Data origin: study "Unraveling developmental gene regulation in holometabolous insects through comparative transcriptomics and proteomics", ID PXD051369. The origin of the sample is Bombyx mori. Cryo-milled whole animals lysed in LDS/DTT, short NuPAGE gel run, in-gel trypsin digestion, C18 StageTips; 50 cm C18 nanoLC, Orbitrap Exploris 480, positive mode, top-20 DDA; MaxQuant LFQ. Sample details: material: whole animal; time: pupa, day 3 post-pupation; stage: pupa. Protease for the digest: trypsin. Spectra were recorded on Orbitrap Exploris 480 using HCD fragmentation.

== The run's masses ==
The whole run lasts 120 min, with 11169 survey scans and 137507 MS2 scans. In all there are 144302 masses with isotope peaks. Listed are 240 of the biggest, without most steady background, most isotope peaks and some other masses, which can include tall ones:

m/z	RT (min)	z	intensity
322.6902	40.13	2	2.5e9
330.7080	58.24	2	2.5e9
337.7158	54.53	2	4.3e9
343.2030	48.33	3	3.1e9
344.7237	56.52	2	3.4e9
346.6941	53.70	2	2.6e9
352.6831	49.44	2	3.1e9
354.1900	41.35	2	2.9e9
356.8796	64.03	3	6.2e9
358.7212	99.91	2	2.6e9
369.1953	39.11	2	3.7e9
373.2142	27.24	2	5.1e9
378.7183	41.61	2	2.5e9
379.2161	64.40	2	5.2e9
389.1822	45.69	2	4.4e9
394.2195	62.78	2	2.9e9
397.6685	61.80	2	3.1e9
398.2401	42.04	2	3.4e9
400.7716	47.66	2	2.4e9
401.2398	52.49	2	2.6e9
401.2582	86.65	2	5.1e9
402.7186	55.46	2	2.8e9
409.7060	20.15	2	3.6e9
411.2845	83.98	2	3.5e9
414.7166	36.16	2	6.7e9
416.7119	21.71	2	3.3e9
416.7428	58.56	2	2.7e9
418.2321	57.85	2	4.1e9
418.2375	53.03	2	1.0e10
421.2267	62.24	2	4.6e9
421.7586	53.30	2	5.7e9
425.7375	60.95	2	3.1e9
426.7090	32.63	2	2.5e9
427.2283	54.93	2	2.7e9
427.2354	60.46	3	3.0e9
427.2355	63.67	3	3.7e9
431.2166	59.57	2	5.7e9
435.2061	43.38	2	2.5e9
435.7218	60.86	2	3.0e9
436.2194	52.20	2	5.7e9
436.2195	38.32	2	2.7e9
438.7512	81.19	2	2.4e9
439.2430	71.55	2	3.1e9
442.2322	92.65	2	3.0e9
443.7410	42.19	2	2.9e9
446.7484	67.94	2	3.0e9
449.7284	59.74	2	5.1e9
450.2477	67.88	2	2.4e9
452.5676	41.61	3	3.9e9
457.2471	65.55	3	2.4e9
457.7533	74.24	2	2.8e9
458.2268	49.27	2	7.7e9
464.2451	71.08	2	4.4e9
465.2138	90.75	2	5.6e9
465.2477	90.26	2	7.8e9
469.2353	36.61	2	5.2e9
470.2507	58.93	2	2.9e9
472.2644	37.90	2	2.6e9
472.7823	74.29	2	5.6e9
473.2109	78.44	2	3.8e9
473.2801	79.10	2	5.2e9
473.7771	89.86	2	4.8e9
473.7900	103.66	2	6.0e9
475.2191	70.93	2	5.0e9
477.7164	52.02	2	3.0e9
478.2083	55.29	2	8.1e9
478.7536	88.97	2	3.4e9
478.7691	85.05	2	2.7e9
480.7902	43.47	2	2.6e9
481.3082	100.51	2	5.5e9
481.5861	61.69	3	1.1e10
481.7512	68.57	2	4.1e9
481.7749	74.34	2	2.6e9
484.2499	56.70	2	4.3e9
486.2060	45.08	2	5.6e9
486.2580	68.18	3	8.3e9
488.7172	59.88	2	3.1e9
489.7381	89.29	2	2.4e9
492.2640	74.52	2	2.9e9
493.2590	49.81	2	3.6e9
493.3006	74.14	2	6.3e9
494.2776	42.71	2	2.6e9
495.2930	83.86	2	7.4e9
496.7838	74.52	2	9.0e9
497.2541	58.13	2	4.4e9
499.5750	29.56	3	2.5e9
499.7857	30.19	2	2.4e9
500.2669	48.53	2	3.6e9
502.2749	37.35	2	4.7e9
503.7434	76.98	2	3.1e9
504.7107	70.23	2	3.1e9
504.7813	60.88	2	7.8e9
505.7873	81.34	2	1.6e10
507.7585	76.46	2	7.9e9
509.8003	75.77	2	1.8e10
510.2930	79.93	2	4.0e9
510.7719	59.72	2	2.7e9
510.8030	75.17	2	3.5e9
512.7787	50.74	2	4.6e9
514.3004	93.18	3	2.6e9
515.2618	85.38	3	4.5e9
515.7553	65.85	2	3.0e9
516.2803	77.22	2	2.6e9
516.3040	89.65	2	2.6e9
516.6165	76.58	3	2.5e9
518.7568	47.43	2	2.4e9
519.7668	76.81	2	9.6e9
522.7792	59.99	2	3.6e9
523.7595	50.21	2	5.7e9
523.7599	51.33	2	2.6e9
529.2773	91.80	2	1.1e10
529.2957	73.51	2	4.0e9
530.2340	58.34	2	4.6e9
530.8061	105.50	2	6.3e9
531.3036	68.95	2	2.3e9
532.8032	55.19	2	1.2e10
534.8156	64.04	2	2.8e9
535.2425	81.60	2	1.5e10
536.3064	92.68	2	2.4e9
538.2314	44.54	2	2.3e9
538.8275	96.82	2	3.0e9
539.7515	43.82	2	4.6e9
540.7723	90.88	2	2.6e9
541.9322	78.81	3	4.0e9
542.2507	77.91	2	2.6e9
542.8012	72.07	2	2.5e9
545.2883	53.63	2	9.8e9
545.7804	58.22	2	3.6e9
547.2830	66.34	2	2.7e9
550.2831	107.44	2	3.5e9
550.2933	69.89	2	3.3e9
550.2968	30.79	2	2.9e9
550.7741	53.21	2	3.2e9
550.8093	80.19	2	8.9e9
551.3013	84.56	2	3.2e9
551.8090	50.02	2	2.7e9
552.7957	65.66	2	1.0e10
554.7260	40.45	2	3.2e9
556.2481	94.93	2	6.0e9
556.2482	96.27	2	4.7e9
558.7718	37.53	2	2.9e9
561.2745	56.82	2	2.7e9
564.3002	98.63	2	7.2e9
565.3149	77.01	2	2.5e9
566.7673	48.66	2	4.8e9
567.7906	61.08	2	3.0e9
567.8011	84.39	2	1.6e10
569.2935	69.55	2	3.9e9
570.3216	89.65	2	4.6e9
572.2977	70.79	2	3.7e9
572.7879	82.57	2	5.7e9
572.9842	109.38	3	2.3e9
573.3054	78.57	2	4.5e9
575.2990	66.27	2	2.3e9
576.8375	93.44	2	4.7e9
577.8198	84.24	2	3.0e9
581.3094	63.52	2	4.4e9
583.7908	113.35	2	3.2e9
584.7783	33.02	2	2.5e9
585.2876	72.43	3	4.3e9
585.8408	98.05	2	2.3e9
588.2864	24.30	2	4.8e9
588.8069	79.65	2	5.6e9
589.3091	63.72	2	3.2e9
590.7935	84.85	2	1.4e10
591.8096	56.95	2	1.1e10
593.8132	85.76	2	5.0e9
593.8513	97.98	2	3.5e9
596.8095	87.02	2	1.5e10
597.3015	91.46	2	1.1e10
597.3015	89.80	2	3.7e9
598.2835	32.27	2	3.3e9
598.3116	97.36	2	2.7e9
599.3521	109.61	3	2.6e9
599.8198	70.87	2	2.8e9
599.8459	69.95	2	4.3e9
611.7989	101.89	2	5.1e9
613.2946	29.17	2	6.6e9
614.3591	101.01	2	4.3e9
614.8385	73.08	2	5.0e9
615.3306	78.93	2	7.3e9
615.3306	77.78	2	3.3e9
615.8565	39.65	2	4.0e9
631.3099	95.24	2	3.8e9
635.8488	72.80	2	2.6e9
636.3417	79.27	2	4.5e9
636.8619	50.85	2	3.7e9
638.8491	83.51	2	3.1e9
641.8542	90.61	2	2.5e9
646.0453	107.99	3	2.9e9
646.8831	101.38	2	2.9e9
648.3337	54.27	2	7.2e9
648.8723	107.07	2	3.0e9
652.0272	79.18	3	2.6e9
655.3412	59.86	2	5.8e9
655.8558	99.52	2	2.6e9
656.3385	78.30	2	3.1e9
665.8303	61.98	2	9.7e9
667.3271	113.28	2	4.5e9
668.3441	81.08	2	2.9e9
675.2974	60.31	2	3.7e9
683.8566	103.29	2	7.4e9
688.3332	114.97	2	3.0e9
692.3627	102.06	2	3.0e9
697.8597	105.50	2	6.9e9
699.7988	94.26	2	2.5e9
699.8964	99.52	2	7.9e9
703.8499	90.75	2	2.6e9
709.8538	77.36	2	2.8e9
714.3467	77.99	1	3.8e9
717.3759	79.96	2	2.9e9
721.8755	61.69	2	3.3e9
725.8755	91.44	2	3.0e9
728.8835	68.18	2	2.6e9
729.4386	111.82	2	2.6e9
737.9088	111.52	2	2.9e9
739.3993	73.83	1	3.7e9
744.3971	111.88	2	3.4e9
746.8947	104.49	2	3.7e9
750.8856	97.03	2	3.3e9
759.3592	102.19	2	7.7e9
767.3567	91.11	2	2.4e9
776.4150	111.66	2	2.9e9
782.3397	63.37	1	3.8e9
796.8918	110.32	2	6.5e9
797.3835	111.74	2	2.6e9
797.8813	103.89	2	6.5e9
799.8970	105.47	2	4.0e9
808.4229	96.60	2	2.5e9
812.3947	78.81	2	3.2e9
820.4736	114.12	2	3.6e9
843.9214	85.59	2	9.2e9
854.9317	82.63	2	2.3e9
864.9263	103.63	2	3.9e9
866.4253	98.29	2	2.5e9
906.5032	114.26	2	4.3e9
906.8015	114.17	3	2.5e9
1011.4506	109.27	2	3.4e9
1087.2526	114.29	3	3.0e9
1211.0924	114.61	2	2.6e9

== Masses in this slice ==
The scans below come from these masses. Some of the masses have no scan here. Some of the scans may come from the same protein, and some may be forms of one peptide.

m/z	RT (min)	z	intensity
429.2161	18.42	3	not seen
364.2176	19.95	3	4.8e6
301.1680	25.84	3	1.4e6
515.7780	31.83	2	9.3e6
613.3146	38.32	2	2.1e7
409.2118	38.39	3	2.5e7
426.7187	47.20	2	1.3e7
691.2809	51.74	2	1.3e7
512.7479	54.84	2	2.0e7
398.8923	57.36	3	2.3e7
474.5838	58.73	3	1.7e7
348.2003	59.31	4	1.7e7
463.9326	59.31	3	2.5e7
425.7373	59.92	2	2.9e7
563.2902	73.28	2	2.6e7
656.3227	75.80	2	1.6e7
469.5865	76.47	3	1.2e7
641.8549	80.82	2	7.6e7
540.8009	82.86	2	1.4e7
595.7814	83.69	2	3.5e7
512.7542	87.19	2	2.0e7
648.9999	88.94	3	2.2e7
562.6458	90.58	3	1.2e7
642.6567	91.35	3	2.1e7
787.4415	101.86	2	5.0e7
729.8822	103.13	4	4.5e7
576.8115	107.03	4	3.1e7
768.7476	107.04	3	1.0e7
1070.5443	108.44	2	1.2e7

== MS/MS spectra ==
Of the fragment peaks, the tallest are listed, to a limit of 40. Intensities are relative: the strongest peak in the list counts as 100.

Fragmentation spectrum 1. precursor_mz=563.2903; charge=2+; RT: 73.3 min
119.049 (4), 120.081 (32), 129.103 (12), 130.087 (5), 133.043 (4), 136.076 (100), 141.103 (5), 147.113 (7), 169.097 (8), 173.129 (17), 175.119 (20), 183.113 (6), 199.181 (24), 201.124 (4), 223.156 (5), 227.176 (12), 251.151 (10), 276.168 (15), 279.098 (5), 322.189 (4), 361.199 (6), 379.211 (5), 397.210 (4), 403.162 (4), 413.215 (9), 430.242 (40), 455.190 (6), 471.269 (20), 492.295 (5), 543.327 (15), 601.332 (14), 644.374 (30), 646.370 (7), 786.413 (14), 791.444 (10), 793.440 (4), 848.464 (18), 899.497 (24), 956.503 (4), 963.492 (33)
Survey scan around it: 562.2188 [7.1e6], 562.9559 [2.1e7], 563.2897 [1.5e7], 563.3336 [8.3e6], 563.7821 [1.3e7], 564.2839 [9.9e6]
Labelled peaks: imm F (120.081), imm Y (136.076), y1 (175.119), y4-17 (413.215), y4 (430.242), y5 (543.327), y6 (644.374), y7 (791.444), y8 (848.464)
Potential peptides: {"YNGFTLPSAR": "98%"}

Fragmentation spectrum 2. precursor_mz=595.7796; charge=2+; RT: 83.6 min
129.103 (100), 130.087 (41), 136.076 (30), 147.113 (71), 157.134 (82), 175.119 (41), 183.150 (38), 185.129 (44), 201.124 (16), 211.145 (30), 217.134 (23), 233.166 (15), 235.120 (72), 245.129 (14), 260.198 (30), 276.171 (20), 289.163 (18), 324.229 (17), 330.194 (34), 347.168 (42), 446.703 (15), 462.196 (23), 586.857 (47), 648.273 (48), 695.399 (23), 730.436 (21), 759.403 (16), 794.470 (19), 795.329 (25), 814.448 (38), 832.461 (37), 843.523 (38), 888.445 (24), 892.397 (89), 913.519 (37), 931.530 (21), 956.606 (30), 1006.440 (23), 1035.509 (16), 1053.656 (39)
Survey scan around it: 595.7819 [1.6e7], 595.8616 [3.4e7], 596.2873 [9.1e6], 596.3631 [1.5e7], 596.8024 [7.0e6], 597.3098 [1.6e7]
Labelled peaks: a2 (157.134), y1 (175.119), b2 (185.129), y3 (347.168), y7^2 (446.703), y4 (462.196), y5 (648.273), y7 (892.397), y8 (1006.440)
Potential peptides: {"ALNPFWDGDR": "90%"}
Apparently also in the isolation window: HPLLLEEVIK (2+), giving y1 (147.113), b2 (235.120), y2 (260.198), y6 (730.436), b7 (832.461), y7 (843.523), b8 (931.530), y8 (956.606), y9 (1053.656)

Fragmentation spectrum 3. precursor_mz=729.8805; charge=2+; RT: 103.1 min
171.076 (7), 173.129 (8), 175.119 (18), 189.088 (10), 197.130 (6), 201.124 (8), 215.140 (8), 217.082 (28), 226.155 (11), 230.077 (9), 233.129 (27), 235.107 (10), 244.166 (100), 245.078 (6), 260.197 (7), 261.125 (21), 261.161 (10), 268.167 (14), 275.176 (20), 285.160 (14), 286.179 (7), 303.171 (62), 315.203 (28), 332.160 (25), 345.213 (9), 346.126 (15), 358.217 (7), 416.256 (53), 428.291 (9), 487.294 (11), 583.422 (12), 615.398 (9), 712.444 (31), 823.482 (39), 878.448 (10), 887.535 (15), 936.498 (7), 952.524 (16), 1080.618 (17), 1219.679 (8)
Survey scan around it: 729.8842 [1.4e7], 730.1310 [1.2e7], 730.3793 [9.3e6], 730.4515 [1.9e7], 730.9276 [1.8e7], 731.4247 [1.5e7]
Labelled peaks: b2 (230.077), y2 (261.161), y8 (887.535)
Potential peptides: {"NDDNIPFLLVGNK": "30%"}
Apparently also in the isolation window: TDELGVPYAVTVDFDTIKEPHTVTLR (4+), giving y1 (175.119), b2 (217.082), b3 (346.126), y7 (823.482), y8 (952.524), y9 (1080.618)

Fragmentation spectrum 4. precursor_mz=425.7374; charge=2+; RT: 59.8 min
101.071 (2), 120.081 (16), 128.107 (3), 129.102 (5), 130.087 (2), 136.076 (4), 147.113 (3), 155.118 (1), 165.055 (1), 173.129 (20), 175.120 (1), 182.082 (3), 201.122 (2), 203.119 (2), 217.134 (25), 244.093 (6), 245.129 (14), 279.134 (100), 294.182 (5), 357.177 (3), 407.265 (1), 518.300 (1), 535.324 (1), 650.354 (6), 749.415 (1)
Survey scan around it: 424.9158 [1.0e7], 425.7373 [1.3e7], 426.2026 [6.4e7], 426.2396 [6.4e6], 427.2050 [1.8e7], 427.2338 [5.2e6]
Labelled peaks: imm Q (101.071), imm F (120.081), y1-18 (129.102), y1-17 (130.087), y1 (147.113), a2 (173.129), b2 (201.122), y2 (294.182), internal-DQL (357.177), y3 (407.265), y4-17 (518.300), y4 (535.324), y5 (650.354), y6 (749.415)
Potential peptides: {"TVDQLFK": "99%"}

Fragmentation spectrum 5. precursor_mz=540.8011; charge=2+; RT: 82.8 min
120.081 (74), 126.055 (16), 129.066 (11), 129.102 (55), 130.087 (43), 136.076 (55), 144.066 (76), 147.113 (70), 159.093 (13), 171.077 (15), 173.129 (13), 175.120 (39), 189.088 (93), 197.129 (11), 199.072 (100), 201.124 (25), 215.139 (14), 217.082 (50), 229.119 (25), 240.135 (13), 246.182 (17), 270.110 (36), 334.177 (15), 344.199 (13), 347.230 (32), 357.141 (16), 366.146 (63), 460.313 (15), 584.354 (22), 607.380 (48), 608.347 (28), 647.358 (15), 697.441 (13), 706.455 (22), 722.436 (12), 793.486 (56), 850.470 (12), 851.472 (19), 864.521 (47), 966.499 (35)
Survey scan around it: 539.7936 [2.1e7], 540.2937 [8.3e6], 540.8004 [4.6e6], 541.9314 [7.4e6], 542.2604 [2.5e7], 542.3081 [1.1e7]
Labelled peaks: imm F (120.081), y1-18 (129.102), y1-17 (130.087), y1 (147.113), internal-TV-28 (173.129), a2 (189.088), internal-LT-18 (197.129), b2-18 (199.072), internal-TV (201.124), internal-LT (215.139), b2 (217.082), y2 (246.182), b3-18 (270.110), internal-SVF (334.177), y3 (347.230), b4-18 (357.141), y4 (460.313), y5 (607.380), y6 (706.455), y7 (793.486), y8 (864.521)
Potential peptides: {"DTASVFLTVK": "99%"}

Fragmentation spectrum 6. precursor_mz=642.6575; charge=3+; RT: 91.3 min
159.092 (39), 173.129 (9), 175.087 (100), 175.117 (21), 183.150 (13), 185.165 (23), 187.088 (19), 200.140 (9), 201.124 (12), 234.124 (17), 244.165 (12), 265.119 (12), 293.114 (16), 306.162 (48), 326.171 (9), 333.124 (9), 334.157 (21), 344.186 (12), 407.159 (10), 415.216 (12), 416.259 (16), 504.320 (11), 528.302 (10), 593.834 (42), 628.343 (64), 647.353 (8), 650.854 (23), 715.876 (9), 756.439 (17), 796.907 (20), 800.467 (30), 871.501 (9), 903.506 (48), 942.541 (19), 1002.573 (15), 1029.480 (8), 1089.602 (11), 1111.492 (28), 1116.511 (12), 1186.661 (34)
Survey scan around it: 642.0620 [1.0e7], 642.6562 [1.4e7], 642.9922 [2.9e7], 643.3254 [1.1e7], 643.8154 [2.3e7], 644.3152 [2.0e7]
Labelled peaks: imm W (159.092), y1 (175.117), internal-YE-28 (265.119), internal-YE (293.114), a2 (306.162), b2 (334.157), internal-YEN (407.159), y3 (416.259), y10^2 (593.834), y5 (628.343), y11^2 (650.854), y6 (756.439), y13^2 (796.907), y7 (903.506), y8 (1002.573), y9 (1089.602), y10 (1186.661)
Potential peptides: {"FWYENPSVFKPDQLR": "99%"}

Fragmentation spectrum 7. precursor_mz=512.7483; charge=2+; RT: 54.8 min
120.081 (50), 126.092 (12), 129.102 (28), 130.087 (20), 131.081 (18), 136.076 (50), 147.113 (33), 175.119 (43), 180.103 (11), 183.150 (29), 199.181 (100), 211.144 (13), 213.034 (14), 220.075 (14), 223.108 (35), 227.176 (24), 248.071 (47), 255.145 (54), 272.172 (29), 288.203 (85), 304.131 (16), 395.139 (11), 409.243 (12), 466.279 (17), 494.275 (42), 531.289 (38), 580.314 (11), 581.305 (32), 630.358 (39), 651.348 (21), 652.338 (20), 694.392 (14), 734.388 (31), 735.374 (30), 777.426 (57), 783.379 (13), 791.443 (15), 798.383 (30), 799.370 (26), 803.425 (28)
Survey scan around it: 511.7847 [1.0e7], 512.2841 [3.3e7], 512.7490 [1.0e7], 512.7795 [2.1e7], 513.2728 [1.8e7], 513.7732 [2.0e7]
Labelled peaks: imm F (120.081), y1 (175.119), a2 (220.075), b2 (248.071), y2 (288.203), b3 (395.139), y5 (531.289), y6 (630.358), y7 (777.426)
Potential peptides: {"SC[Carbamidomethyl]FVAGDIR": "99%"}
Apparently also in the isolation window: LIM[Oxidation]AGNYVK (2+), giving y1 (147.113), b2 (227.176), y3 (409.243), y5 (580.314), y6 (651.348), y7 (798.383)

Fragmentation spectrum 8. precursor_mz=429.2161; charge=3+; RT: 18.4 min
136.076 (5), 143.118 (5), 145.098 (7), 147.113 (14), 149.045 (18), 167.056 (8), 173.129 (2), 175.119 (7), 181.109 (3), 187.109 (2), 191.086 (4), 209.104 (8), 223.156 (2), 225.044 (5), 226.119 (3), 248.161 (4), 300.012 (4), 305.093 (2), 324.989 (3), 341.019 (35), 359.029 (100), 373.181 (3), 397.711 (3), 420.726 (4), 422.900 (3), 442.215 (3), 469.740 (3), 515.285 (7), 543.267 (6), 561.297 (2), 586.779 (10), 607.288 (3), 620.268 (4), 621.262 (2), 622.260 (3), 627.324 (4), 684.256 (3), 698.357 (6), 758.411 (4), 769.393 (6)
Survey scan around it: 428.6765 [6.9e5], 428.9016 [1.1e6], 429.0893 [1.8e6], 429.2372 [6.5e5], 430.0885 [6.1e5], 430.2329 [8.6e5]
Labelled peaks: y1 (147.113), a2 (173.129), y9^2 (543.267), y4 (561.297), y10^2 (586.779), y5 (698.357), y6 (769.393)
Potential peptides: {"LSGC[Carbamidomethyl]VAHREEK": "90%"}

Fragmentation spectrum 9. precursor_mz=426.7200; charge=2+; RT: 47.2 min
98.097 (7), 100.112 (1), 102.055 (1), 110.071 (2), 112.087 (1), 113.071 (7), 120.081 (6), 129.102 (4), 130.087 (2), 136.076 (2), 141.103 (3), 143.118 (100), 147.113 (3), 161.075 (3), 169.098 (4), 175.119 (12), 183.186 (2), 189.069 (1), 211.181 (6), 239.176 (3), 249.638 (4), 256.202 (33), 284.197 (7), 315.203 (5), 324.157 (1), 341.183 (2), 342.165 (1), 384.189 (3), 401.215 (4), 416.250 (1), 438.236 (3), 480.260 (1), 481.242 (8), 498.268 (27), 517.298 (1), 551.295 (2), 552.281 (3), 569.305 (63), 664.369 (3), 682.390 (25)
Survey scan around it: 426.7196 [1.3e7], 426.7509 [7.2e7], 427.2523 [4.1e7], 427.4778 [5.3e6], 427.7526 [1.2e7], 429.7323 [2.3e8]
Labelled peaks: imm F (120.081), y1-18 (129.102), y1-17 (130.087), y1 (147.113), a2 (161.075), b2 (189.069), y3 (315.203), y4 (416.250), y5 (517.298), y6 (664.369)
Potential peptides: {"GMFTTPAK": "90%"}

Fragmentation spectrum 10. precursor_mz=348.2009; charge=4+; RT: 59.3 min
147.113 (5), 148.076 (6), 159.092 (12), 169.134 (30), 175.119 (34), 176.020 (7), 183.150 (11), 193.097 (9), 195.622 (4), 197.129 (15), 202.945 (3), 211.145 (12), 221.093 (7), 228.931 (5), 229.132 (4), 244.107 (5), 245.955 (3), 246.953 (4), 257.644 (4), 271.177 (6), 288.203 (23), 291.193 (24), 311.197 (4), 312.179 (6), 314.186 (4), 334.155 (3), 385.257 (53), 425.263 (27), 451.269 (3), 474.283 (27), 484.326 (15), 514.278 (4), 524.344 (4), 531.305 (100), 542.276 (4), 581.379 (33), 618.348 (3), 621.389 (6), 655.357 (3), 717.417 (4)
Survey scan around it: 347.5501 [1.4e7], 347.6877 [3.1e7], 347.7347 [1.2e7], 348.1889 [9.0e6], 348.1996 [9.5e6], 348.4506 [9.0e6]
Labelled peaks: y1 (175.119), y5^2 (311.197), y2 (312.179), y3 (425.263), a5 (514.278), b5 (542.276), y5 (621.389), b6 (655.357)
Potential peptides: {"FGHSLINPVLHR": "99%"}

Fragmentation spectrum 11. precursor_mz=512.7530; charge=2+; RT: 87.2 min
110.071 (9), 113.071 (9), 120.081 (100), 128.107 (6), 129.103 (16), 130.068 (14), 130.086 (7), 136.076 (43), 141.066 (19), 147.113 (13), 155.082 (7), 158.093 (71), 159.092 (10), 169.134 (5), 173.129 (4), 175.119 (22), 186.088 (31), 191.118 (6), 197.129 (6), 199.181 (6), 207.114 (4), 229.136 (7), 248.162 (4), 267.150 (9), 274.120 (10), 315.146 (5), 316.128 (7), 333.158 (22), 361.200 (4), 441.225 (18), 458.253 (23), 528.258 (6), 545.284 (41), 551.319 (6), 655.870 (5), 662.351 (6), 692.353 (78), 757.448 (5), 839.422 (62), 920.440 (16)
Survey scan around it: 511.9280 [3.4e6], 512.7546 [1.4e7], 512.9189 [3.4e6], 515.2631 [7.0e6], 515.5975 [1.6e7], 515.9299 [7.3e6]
Labelled peaks: imm F (120.081), a2 (158.093), imm W (159.092), y1 (175.119), b2 (186.088), b3-18 (315.146), b3-17 (316.128), b3 (333.158), y2 (361.200), y3-17 (441.225), y3 (458.253), y4-17 (528.258), y4 (545.284), y5 (692.353), y6 (839.422)
Potential peptides: {"NAFFSPWR": "99%"}

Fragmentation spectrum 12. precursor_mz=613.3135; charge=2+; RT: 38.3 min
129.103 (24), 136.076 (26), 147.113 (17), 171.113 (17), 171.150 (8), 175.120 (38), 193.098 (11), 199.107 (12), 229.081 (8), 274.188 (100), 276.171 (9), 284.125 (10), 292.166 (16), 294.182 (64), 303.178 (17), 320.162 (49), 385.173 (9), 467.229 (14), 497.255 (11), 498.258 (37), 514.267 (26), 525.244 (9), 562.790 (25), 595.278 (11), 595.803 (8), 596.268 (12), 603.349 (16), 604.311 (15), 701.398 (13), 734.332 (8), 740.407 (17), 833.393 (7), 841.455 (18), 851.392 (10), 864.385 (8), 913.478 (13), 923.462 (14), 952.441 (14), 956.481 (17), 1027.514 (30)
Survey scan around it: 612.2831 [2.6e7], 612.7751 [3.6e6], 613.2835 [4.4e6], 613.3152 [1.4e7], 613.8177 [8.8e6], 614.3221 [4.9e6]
Labelled peaks: a2 (171.113), y1 (175.120), b2 (199.107), y2 (274.188), internal-PAD (284.125), b4 (385.173), internal-HTLD (467.229), y9^2 (514.267), y10^2 (562.790), y5 (603.349), p-18^2 (604.311), y6 (740.407), y7 (841.455), b9 (952.441), y8 (956.481), y9 (1027.514)
Potential peptides: {"TPADTHTLDVR": "99%"}

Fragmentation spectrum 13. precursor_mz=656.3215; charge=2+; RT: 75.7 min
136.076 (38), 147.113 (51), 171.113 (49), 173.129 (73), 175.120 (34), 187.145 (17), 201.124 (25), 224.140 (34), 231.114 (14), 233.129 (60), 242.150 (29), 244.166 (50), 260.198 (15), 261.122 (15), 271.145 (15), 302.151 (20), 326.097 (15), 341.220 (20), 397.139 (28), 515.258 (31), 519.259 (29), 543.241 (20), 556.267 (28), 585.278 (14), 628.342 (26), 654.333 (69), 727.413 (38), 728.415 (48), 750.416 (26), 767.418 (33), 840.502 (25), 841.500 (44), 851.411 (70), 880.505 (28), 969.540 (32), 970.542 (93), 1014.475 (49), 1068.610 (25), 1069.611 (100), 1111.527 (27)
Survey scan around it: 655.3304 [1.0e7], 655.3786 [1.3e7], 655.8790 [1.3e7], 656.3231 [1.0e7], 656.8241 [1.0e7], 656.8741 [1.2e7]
Labelled peaks: imm Y (136.076), y1 (147.113), a2 (173.129), b2 (201.124), y2 (244.166), y10^2 (556.267), y8 (851.411), y9 (1014.475), y10 (1111.527)
Potential peptides: {"SIPYGSFQGMPK": "90%"}

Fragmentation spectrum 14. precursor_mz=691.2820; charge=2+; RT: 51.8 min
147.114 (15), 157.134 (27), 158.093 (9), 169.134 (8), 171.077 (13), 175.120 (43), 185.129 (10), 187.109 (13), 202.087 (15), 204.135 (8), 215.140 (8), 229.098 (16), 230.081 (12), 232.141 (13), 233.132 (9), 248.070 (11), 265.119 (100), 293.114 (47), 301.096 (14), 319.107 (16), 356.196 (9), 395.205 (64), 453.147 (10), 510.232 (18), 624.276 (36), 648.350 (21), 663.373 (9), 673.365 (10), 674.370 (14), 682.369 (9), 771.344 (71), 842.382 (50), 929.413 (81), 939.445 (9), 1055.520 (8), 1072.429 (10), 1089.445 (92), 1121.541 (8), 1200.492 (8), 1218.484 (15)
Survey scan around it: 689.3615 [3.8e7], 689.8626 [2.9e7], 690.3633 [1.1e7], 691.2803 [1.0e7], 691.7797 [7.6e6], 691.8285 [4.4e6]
Labelled peaks: y1-17 (158.093), y1 (175.120), y2 (232.141), internal-C[Carbamidomethyl]S (248.070), a2 (265.119), b2 (293.114), internal-C[Carbamidomethyl]SA-18 (301.096), internal-C[Carbamidomethyl]SA (319.107), y3 (395.205), b3 (453.147), y4 (510.232), y5 (624.276), y6 (771.344), y7 (842.382), y8 (929.413), y9 (1089.445), y10 (1218.484)
Potential peptides: {"YEC[Carbamidomethyl]SAFNDYGR": "99%"}

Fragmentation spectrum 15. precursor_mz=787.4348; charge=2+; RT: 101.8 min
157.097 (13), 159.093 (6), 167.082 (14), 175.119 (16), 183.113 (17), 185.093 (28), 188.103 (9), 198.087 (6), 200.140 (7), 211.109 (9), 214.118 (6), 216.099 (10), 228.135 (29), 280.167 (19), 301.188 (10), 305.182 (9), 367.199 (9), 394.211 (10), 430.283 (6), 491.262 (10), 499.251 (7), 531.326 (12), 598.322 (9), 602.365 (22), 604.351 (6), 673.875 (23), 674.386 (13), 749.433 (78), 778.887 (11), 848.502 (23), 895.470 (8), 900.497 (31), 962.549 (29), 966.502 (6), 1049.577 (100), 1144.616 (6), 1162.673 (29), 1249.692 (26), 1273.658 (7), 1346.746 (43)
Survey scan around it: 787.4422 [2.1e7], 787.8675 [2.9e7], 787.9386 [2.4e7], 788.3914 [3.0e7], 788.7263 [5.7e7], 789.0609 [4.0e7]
Labelled peaks: internal-PS-28 (157.097), internal-PS-18 (167.082), y1 (175.119), internal-PS (185.093), a2 (200.140), b2-17 (211.109), internal-NV (214.118), b2 (228.135), b4-18 (394.211), y4 (430.283), internal-PSISN (499.251), y5 (531.326), internal-PSISNV (598.322), y6 (602.365), y13^2 (673.875), y7 (749.433), y8 (848.502), y9 (962.549), y10 (1049.577), y12 (1249.692), y13 (1346.746)
Potential peptides: {"LNPSISNVFATAALR": "90%"}

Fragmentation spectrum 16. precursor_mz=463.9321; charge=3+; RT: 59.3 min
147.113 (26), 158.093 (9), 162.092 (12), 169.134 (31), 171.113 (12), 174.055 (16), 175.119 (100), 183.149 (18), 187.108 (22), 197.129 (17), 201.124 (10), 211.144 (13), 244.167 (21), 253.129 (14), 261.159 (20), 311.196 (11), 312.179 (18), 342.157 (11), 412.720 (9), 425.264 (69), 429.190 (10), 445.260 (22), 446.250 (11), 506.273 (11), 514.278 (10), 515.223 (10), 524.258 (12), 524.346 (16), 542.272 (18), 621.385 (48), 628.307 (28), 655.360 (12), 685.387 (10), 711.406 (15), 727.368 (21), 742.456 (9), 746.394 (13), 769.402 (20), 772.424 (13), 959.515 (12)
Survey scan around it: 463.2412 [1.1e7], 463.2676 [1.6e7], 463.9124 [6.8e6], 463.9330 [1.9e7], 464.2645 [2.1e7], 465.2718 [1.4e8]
Same neutral mass as scan 10, at another charge and at about the same time. The peaks in common include scan 10's b5, b6, y1, y2, y3, y5 and y5^2.
Labelled peaks: y1-17 (158.093), internal-PV-28 (169.134), y1 (175.119), internal-PV (197.129), internal-SL (201.124), y5^2 (311.196), y2 (312.179), b3 (342.157), y3 (425.264), b4 (429.190), a5 (514.278), b5 (542.272), y5 (621.385), b6 (655.360), b7 (769.402)
Potential peptides: {"FGHSLINPVLHR": "99%"}

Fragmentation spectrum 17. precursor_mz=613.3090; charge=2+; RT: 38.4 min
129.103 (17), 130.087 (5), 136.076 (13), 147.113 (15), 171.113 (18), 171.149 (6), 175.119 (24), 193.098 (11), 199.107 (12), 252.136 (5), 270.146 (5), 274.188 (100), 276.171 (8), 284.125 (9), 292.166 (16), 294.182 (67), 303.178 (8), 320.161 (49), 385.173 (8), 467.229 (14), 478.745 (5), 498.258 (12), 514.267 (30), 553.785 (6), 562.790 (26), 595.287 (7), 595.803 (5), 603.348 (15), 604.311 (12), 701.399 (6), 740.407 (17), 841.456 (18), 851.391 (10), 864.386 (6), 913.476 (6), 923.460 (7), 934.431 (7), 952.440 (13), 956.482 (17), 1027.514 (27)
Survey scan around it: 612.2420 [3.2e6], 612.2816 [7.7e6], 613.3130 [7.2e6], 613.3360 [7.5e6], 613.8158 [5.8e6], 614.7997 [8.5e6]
Same precursor as scan 12 and at about the same time. The peaks in common include that scan's y2, y5, y6, y7, y8, y9, y9^2 and y10^2.
Labelled peaks: a2 (171.113), y1 (175.119), b2 (199.107), b3-18 (252.136), b3 (270.146), y2 (274.188), internal-PAD (284.125), b4 (385.173), internal-HTLD (467.229), y8^2 (478.745), y9^2 (514.267), y10-18^2 (553.785), y10^2 (562.790), y5 (603.348), p-18^2 (604.311), y6 (740.407), y7 (841.456), b9-18 (934.431), b9 (952.440), y8 (956.482), y9 (1027.514)
Potential peptides: {"TPADTHTLDVR": "90%"}

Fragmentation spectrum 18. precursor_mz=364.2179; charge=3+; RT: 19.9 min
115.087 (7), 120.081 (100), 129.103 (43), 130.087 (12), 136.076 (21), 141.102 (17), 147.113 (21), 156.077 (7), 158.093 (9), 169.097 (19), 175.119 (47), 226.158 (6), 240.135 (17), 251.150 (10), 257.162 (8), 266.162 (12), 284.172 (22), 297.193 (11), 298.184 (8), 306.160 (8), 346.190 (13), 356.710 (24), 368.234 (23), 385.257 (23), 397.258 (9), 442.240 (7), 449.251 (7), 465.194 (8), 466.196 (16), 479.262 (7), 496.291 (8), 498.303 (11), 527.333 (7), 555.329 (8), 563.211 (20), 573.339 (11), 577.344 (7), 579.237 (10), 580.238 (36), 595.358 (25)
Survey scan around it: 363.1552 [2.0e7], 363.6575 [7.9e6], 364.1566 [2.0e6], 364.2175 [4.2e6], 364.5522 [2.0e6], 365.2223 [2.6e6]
Labelled peaks: y1-18 (129.103), y1-17 (130.087), y1 (147.113), b2 (226.158), b5-17^2 (240.135), y2-18 (266.162), y2 (284.172), b3 (297.193), y5^2 (298.184), b4 (368.234), y3 (397.258), internal-PTLH (449.251), b5-17 (479.262), b5 (496.291), y4 (498.303), y5-18 (577.344), y5 (595.358)
Potential peptides: {"KPAAQPTLHK": "99%"}

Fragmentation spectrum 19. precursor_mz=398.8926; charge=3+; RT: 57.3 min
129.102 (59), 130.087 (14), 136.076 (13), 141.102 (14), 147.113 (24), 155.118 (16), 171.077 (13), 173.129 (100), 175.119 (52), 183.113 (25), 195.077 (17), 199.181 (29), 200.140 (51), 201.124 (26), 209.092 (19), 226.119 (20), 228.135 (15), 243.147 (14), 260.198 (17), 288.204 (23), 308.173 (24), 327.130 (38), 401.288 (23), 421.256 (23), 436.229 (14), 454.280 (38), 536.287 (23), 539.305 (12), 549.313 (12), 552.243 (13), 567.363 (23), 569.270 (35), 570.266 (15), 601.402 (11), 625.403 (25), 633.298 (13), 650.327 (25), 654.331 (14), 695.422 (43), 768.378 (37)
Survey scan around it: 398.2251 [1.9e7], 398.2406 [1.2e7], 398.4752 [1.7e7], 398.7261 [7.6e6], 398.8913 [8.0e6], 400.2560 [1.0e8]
Labelled peaks: a2 (173.129), y1 (175.119), b2-18 (183.113), b2 (201.124), y2 (288.204), y4 (539.305), y5 (654.331), y6 (768.378)
Potential peptides: {"SLLLNDNHLR": "99%"}
Apparently also in the isolation window: NKPNDVNLGAIGHLK (4+), giving y1 (147.113), b2 (243.147), y2 (260.198), y4 (454.280), y5 (567.363), b5 (569.270), y7 (695.422)

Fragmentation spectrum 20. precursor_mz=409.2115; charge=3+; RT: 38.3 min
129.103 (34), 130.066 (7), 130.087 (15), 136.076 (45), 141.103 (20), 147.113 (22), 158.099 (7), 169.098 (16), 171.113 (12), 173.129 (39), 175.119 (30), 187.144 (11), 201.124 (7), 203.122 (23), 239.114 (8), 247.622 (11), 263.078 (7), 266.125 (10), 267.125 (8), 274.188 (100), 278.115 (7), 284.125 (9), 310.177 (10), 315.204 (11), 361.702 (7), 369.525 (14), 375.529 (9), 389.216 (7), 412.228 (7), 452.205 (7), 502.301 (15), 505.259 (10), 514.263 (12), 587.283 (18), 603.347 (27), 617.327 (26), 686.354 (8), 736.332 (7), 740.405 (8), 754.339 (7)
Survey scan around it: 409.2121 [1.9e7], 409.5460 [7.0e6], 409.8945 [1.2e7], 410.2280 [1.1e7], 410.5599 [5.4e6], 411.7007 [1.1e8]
The same neutral mass as scan 12, in a different charge state and at about the same time. Recurring here: that scan's y1, y2, y5, y6 and y9^2.
Labelled peaks: a2 (171.113), y1 (175.119), y2 (274.188), internal-PAD (284.125), y6-18^2 (361.702), y10^3 (375.529), y3 (389.216), y7-18^2 (412.228), y4 (502.301), y9-18^2 (505.259), y9^2 (514.263), y5 (603.347), y6 (740.405)
Potential peptides: {"TPADTHTLDVR": "99%"}

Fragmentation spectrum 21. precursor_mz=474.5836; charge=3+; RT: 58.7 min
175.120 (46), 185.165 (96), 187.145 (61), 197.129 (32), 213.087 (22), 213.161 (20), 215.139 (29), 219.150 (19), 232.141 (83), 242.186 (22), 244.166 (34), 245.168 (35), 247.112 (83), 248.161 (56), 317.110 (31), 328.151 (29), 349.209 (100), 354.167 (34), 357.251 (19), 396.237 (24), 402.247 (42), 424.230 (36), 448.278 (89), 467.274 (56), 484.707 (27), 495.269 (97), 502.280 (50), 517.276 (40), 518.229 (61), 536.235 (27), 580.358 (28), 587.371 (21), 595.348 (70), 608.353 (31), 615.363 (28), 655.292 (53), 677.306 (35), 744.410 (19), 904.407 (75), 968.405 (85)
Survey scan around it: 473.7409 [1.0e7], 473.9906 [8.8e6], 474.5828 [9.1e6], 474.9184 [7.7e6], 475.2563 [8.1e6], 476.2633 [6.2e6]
Labelled peaks: a2 (185.165), b2 (213.161), y8^2 (484.707), y8-64 (904.407), y8 (968.405)
Potential peptides: {"IVLKPEDM[Oxidation]DAFK": "60%"}

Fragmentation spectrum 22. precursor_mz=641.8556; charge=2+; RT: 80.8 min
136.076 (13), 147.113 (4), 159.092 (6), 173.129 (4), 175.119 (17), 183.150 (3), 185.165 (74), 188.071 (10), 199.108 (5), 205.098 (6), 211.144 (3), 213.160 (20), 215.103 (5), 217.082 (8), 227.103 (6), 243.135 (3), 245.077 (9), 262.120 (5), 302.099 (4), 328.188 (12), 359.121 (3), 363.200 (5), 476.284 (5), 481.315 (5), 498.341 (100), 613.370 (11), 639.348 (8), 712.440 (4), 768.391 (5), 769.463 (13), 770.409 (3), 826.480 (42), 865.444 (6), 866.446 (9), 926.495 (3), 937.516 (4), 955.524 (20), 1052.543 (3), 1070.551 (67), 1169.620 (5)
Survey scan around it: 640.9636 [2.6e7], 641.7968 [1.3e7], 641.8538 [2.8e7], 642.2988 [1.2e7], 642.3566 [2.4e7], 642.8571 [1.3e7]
Labelled peaks: y1 (175.119), internal-PL-28 (183.150), a2 (185.165), internal-PL (211.144), b2 (213.160), internal-VD (215.103), internal-DE-28 (217.082), internal-DE (245.077), internal-DEG (302.099), b3 (328.188), internal-DEGG (359.121), y4-17 (481.315), y4 (498.341), y5 (613.370), y6 (712.440), y7 (769.463), y8 (826.480), y9-18 (937.516), y9 (955.524), y10-18 (1052.543), y10 (1070.551), y11 (1169.620)
Potential peptides: {"LVDEGGVDPLLR": "99%"}

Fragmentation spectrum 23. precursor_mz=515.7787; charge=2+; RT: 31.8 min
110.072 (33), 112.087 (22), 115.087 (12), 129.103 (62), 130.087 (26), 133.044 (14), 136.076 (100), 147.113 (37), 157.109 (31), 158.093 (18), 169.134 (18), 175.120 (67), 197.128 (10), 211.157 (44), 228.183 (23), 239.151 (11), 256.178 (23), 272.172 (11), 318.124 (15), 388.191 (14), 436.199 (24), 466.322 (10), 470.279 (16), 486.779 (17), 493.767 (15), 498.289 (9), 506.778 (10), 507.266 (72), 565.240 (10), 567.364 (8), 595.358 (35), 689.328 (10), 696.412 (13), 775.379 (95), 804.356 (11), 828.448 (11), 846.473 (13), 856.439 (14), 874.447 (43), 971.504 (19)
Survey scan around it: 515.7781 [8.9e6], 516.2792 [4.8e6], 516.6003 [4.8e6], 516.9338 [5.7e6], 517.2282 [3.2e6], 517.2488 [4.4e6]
Labelled peaks: imm R-17 (112.087), imm C(cam) (133.044), y1-18 (157.109), y1-17 (158.093), internal-VP-28 (169.134), y1 (175.120), internal-VP (197.128), a2 (228.183), b2-17 (239.151), b2 (256.178), y2-17 (318.124), y6^2 (388.191), y3 (436.199), p-18^2 (506.778), p-17^2 (507.266), y4 (565.240), a5 (567.364), b5 (595.358), b6 (696.412), y6 (775.379), a7 (828.448), b7 (856.439), y7 (874.447)
Potential peptides: {"RVPLETC[Carbamidomethyl]R": "99%"}

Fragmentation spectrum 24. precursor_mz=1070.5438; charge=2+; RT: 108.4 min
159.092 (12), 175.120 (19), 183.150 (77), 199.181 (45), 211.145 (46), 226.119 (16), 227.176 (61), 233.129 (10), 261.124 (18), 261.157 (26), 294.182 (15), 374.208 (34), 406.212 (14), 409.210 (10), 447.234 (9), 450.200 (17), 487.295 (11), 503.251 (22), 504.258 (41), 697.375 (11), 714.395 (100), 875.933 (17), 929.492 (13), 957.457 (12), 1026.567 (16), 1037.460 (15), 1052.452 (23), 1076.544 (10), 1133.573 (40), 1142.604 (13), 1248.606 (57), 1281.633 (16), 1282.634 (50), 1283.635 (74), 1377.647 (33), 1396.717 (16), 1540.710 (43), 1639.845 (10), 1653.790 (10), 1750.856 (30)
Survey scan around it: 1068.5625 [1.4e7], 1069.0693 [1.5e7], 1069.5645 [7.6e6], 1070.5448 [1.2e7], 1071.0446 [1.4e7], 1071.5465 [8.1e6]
Labelled peaks: imm W (159.092), internal-PI-28 (183.150), a2 (199.181), internal-PI (211.145), internal-QP (226.119), b2 (227.176), internal-YP-28 (233.129), internal-YP (261.124), y2 (261.157), internal-LYP (374.208), y3 (447.234), b4 (487.295), internal-PIYE (503.251), y4 (504.258), y6-17 (697.375), y6 (714.395), y15^2 (875.933), y8 (929.492), y16^2 (957.457), y9 (1076.544), y10 (1133.573), y11 (1248.606), y12 (1377.647), y13 (1540.710), y14 (1653.790), y15 (1750.856)
Potential peptides: {"ILYPIYEN[Deamidated]GFSQPIGWNK": "99%"}

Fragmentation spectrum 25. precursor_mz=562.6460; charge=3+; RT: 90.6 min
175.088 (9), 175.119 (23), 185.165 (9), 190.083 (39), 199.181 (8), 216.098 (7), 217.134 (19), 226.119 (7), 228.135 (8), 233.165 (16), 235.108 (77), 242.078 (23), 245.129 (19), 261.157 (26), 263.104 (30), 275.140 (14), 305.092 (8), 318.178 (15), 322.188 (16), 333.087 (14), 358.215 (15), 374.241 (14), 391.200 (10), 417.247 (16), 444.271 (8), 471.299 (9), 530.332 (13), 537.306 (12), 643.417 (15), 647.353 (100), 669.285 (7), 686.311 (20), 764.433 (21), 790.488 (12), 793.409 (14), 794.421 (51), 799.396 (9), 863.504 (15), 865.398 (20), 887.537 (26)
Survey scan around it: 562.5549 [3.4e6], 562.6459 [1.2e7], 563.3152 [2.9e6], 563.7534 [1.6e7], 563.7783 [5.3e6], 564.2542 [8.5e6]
Labelled peaks: y2 (261.157), y3 (318.178), internal-IPF (358.215), b7-18^2 (391.200), y4 (417.247), y8^2 (444.271), internal-IPFL (471.299), y5 (530.332), y6 (643.417), b6-17 (669.285), b6 (686.311), y7 (790.488), b7 (799.396), y8 (887.537)
Potential peptides: {"VKNDDNIPFLLVGNK": "99%"}
Apparently also in the isolation window: DFVNLYLNK (2+), giving b2 (263.104), y3 (374.241), y4 (537.306), y6 (764.433), y7 (863.504)

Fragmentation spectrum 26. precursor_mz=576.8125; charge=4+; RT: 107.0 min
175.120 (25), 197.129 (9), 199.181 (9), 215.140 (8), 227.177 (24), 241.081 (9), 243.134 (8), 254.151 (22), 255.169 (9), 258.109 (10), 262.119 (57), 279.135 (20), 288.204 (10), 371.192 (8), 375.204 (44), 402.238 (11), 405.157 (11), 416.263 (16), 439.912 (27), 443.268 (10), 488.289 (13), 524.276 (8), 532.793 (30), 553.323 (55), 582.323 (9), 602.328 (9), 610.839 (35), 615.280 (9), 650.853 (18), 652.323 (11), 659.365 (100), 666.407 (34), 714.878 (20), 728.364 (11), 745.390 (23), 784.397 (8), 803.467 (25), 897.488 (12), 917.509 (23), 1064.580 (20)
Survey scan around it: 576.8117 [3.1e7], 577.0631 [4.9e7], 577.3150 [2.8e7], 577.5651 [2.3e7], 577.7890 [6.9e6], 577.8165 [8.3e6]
Labelled peaks: y1 (175.120), internal-LI-28 (199.181), internal-EI-28 (215.140), internal-LI (227.177), internal-EI (243.134), internal-PGV (254.151), internal-QE (258.109), b2 (262.119), y2 (288.204), internal-IQE (371.192), b3 (375.204), y6^2 (402.238), y3 (416.263), y11^3 (439.912), b4 (488.289), y8-17^2 (524.276), y8^2 (532.793), y4 (553.323), y9^2 (582.323), y10-17^2 (602.328), y10^2 (610.839), y11-17^2 (650.853), internal-PGVFNH (652.323), y11^2 (659.365), y5 (666.407), y12-18^2 (714.878), b6-17 (728.364), b6 (745.390), y6 (803.467), y7 (917.509), y8 (1064.580)
Potential peptides: {"FNLIQEIEPGVFNHLHQLR": "99%"}

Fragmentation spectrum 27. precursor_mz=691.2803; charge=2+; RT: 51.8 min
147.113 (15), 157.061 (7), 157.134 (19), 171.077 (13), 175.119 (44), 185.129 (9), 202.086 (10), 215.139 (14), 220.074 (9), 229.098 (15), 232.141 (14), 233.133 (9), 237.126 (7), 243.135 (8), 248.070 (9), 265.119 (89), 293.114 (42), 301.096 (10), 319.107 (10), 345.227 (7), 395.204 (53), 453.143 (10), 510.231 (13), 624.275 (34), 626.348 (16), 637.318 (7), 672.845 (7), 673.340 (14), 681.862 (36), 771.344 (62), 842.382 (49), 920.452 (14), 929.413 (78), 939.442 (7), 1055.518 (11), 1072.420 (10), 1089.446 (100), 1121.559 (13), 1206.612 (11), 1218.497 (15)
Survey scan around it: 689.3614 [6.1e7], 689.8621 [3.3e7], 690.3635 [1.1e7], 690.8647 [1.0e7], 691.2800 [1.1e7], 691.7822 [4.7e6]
The same precursor as scan 14 and at about the same time. The peaks in common include scan 14's y3, y4, y5, y6, y7, y8, y9 and y10.
Labelled peaks: y1 (175.119), internal-C[Carbamidomethyl]S-28 (220.074), y2 (232.141), internal-C[Carbamidomethyl]S (248.070), a2 (265.119), b2 (293.114), internal-C[Carbamidomethyl]SA-18 (301.096), internal-C[Carbamidomethyl]SA (319.107), y3 (395.204), b3 (453.143), y4 (510.231), y5 (624.275), y6 (771.344), y7 (842.382), y8 (929.413), y9-17 (1072.420), y9 (1089.446), y10 (1218.497)
Potential peptides: {"YEC[Carbamidomethyl]SAFNDYGR": "99%"}

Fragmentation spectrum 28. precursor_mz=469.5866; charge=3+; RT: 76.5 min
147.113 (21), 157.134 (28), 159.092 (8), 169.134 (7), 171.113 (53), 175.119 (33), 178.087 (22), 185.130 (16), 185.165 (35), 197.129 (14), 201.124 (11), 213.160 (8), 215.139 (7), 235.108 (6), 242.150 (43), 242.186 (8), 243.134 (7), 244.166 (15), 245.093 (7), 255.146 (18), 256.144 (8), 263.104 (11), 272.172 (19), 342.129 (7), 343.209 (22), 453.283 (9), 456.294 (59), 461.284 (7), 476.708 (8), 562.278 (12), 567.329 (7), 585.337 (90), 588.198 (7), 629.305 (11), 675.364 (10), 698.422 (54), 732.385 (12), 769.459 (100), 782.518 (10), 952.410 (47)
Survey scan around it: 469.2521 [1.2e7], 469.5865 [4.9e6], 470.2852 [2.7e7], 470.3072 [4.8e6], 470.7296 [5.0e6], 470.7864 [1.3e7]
Labelled peaks: y1 (147.113), a2 (185.165), b2 (213.160), y8^2 (476.708), y8 (952.410)
Potential peptides: {"IVLKPEDMDAFK with an M+1 precursor": "35%"}

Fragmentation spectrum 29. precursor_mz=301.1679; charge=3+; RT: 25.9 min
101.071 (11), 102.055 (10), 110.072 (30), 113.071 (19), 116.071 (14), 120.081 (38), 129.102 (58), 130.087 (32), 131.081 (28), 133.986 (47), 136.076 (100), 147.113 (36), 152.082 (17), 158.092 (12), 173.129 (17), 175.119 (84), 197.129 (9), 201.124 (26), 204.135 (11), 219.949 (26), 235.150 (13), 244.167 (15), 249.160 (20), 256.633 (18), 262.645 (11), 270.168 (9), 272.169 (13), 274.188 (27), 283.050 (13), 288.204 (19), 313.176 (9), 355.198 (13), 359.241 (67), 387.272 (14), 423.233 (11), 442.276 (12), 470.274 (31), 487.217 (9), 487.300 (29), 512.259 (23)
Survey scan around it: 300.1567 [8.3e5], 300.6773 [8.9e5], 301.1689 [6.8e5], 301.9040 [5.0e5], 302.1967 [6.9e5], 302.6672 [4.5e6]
Labelled peaks: imm H (110.072), y1-18 (129.102), y1-17 (130.087), y2^2 (131.081), imm Y (136.076), y1 (147.113), a2 (249.160), y4^2 (256.633), y5^2 (313.176), y4 (512.259)
Potential peptides: {"LYLHNNK": "99%"}

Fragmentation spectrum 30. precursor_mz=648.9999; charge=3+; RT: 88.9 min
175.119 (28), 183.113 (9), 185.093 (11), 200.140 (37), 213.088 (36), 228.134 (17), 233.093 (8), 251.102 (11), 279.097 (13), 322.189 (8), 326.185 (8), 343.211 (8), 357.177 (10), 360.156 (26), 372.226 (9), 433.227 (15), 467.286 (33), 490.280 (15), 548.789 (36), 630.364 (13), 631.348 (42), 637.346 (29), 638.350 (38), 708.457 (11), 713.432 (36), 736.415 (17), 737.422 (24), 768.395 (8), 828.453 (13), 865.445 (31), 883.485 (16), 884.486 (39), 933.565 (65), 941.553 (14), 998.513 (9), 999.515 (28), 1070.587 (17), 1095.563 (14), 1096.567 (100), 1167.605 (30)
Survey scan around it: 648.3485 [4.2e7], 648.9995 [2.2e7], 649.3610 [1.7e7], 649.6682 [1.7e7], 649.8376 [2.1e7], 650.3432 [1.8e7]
Labelled peaks: y1 (175.119), a2 (251.102), b2 (279.097), y8^2 (467.286), y11-17^2 (630.364), y6 (708.457), y8 (933.565)
Potential peptides: {"YDENFETIPQGHLLLR": "85%"}
Apparently also in the isolation window: KAPDFVFFAPR (2+), giving b2 (200.140), y3 (343.211), y4 (490.280), y5 (637.346), y6 (736.415), y7 (883.485), y8 (998.513), y9 (1095.563)

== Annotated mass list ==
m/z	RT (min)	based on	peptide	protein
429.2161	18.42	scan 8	LSGC[Carbamidomethyl]VAHREEK	Hemolin (A0A8R1WM82)
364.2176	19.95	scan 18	KPAAQPTLHK	small monomeric GTPase (A0A8R2CAH5)
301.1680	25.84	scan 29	LYLHNNK	Hemolin (A0A8R1WM82)
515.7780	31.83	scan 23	RVPLETC[Carbamidomethyl]R	small monomeric GTPase (A0A8R2CAH5)
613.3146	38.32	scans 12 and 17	TPADTHTLDVR	Hemolin (A0A8R1WM82)
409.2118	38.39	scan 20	TPADTHTLDVR	Hemolin (A0A8R1WM82)
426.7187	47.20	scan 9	GMFTTPAK	Hemolin (A0A8R1WM82)
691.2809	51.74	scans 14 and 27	YEC[Carbamidomethyl]SAFNDYGR	Hemolin (A0A8R1WM82)
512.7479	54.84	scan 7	SC[Carbamidomethyl]FVAGDIR	Hemolin (A0A8R1WM82)
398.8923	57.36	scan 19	SLLLNDNHLR	Hemolin (A0A8R1WM82)
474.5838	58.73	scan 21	IVLKPEDM[Oxidation]DAFK (uncertain)	Hemolin (A0A8R1WM82), if the peptide is right
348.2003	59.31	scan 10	FGHSLINPVLHR	Hemolin (A0A8R1WM82)
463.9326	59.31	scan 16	FGHSLINPVLHR	Hemolin (A0A8R1WM82)
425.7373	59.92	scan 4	TVDQLFK	Hemolin (A0A8R1WM82)
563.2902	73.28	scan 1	YNGFTLPSAR	Hemolin (A0A8R1WM82)
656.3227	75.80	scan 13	SIPYGSFQGMPK	Hemolin (A0A8R1WM82)
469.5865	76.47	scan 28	IVLKPEDMDAFK with an M+1 precursor (only a guess)	Hemolin (A0A8R1WM82), if the peptide is right
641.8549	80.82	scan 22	LVDEGGVDPLLR	Hemolin (A0A8R1WM82)
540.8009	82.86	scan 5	DTASVFLTVK	Hemolin (A0A8R1WM82)
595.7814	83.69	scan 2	ALNPFWDGDR	Hemolin (A0A8R1WM82)
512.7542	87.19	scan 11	NAFFSPWR	Hemolin (A0A8R1WM82)
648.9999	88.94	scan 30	YDENFETIPQGHLLLR	Hemolin (A0A8R1WM82)
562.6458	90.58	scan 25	VKNDDNIPFLLVGNK	small monomeric GTPase (A0A8R2CAH5)
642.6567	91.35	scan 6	FWYENPSVFKPDQLR	Hemolin (A0A8R1WM82)
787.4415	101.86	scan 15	LNPSISNVFATAALR	Hemolin (A0A8R1WM82)
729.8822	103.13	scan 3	NDDNIPFLLVGNK (only a guess)	small monomeric GTPase (A0A8R2CAH5), if the peptide is right
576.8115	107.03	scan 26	FNLIQEIEPGVFNHLHQLR	Hemolin (A0A8R1WM82)
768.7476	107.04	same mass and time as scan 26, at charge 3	FNLIQEIEPGVFNHLHQLR	Hemolin (A0A8R1WM82)
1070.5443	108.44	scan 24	ILYPIYEN[Deamidated]GFSQPIGWNK	Hemolin (A0A8R1WM82)

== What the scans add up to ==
- Scans 1, 2, 4, 5, 6, 7, 8, 9, 10, 11, 12, 13, 14, 15, 16, 17, 19, 20, 22, 24, 26, 27, 29 and 30: 20 peptides of Hemolin (A0A8R1WM82). These scans cover residues 49-88, 152-158, 161-172, 586-606, 634-640, 712-722, 758-775, 779-788, 959-967, 994-1003, 1047-1117 and 1239-1253 of its 1379 residues. Scans 21 and 28 may belong here too.
- Scans 18, 23 and 25: 3 peptides of small monomeric GTPase (A0A8R2CAH5). These scans cover residues 31-40, 138-152 and 160-167 of its 228 residues. Scan 3 may belong here too.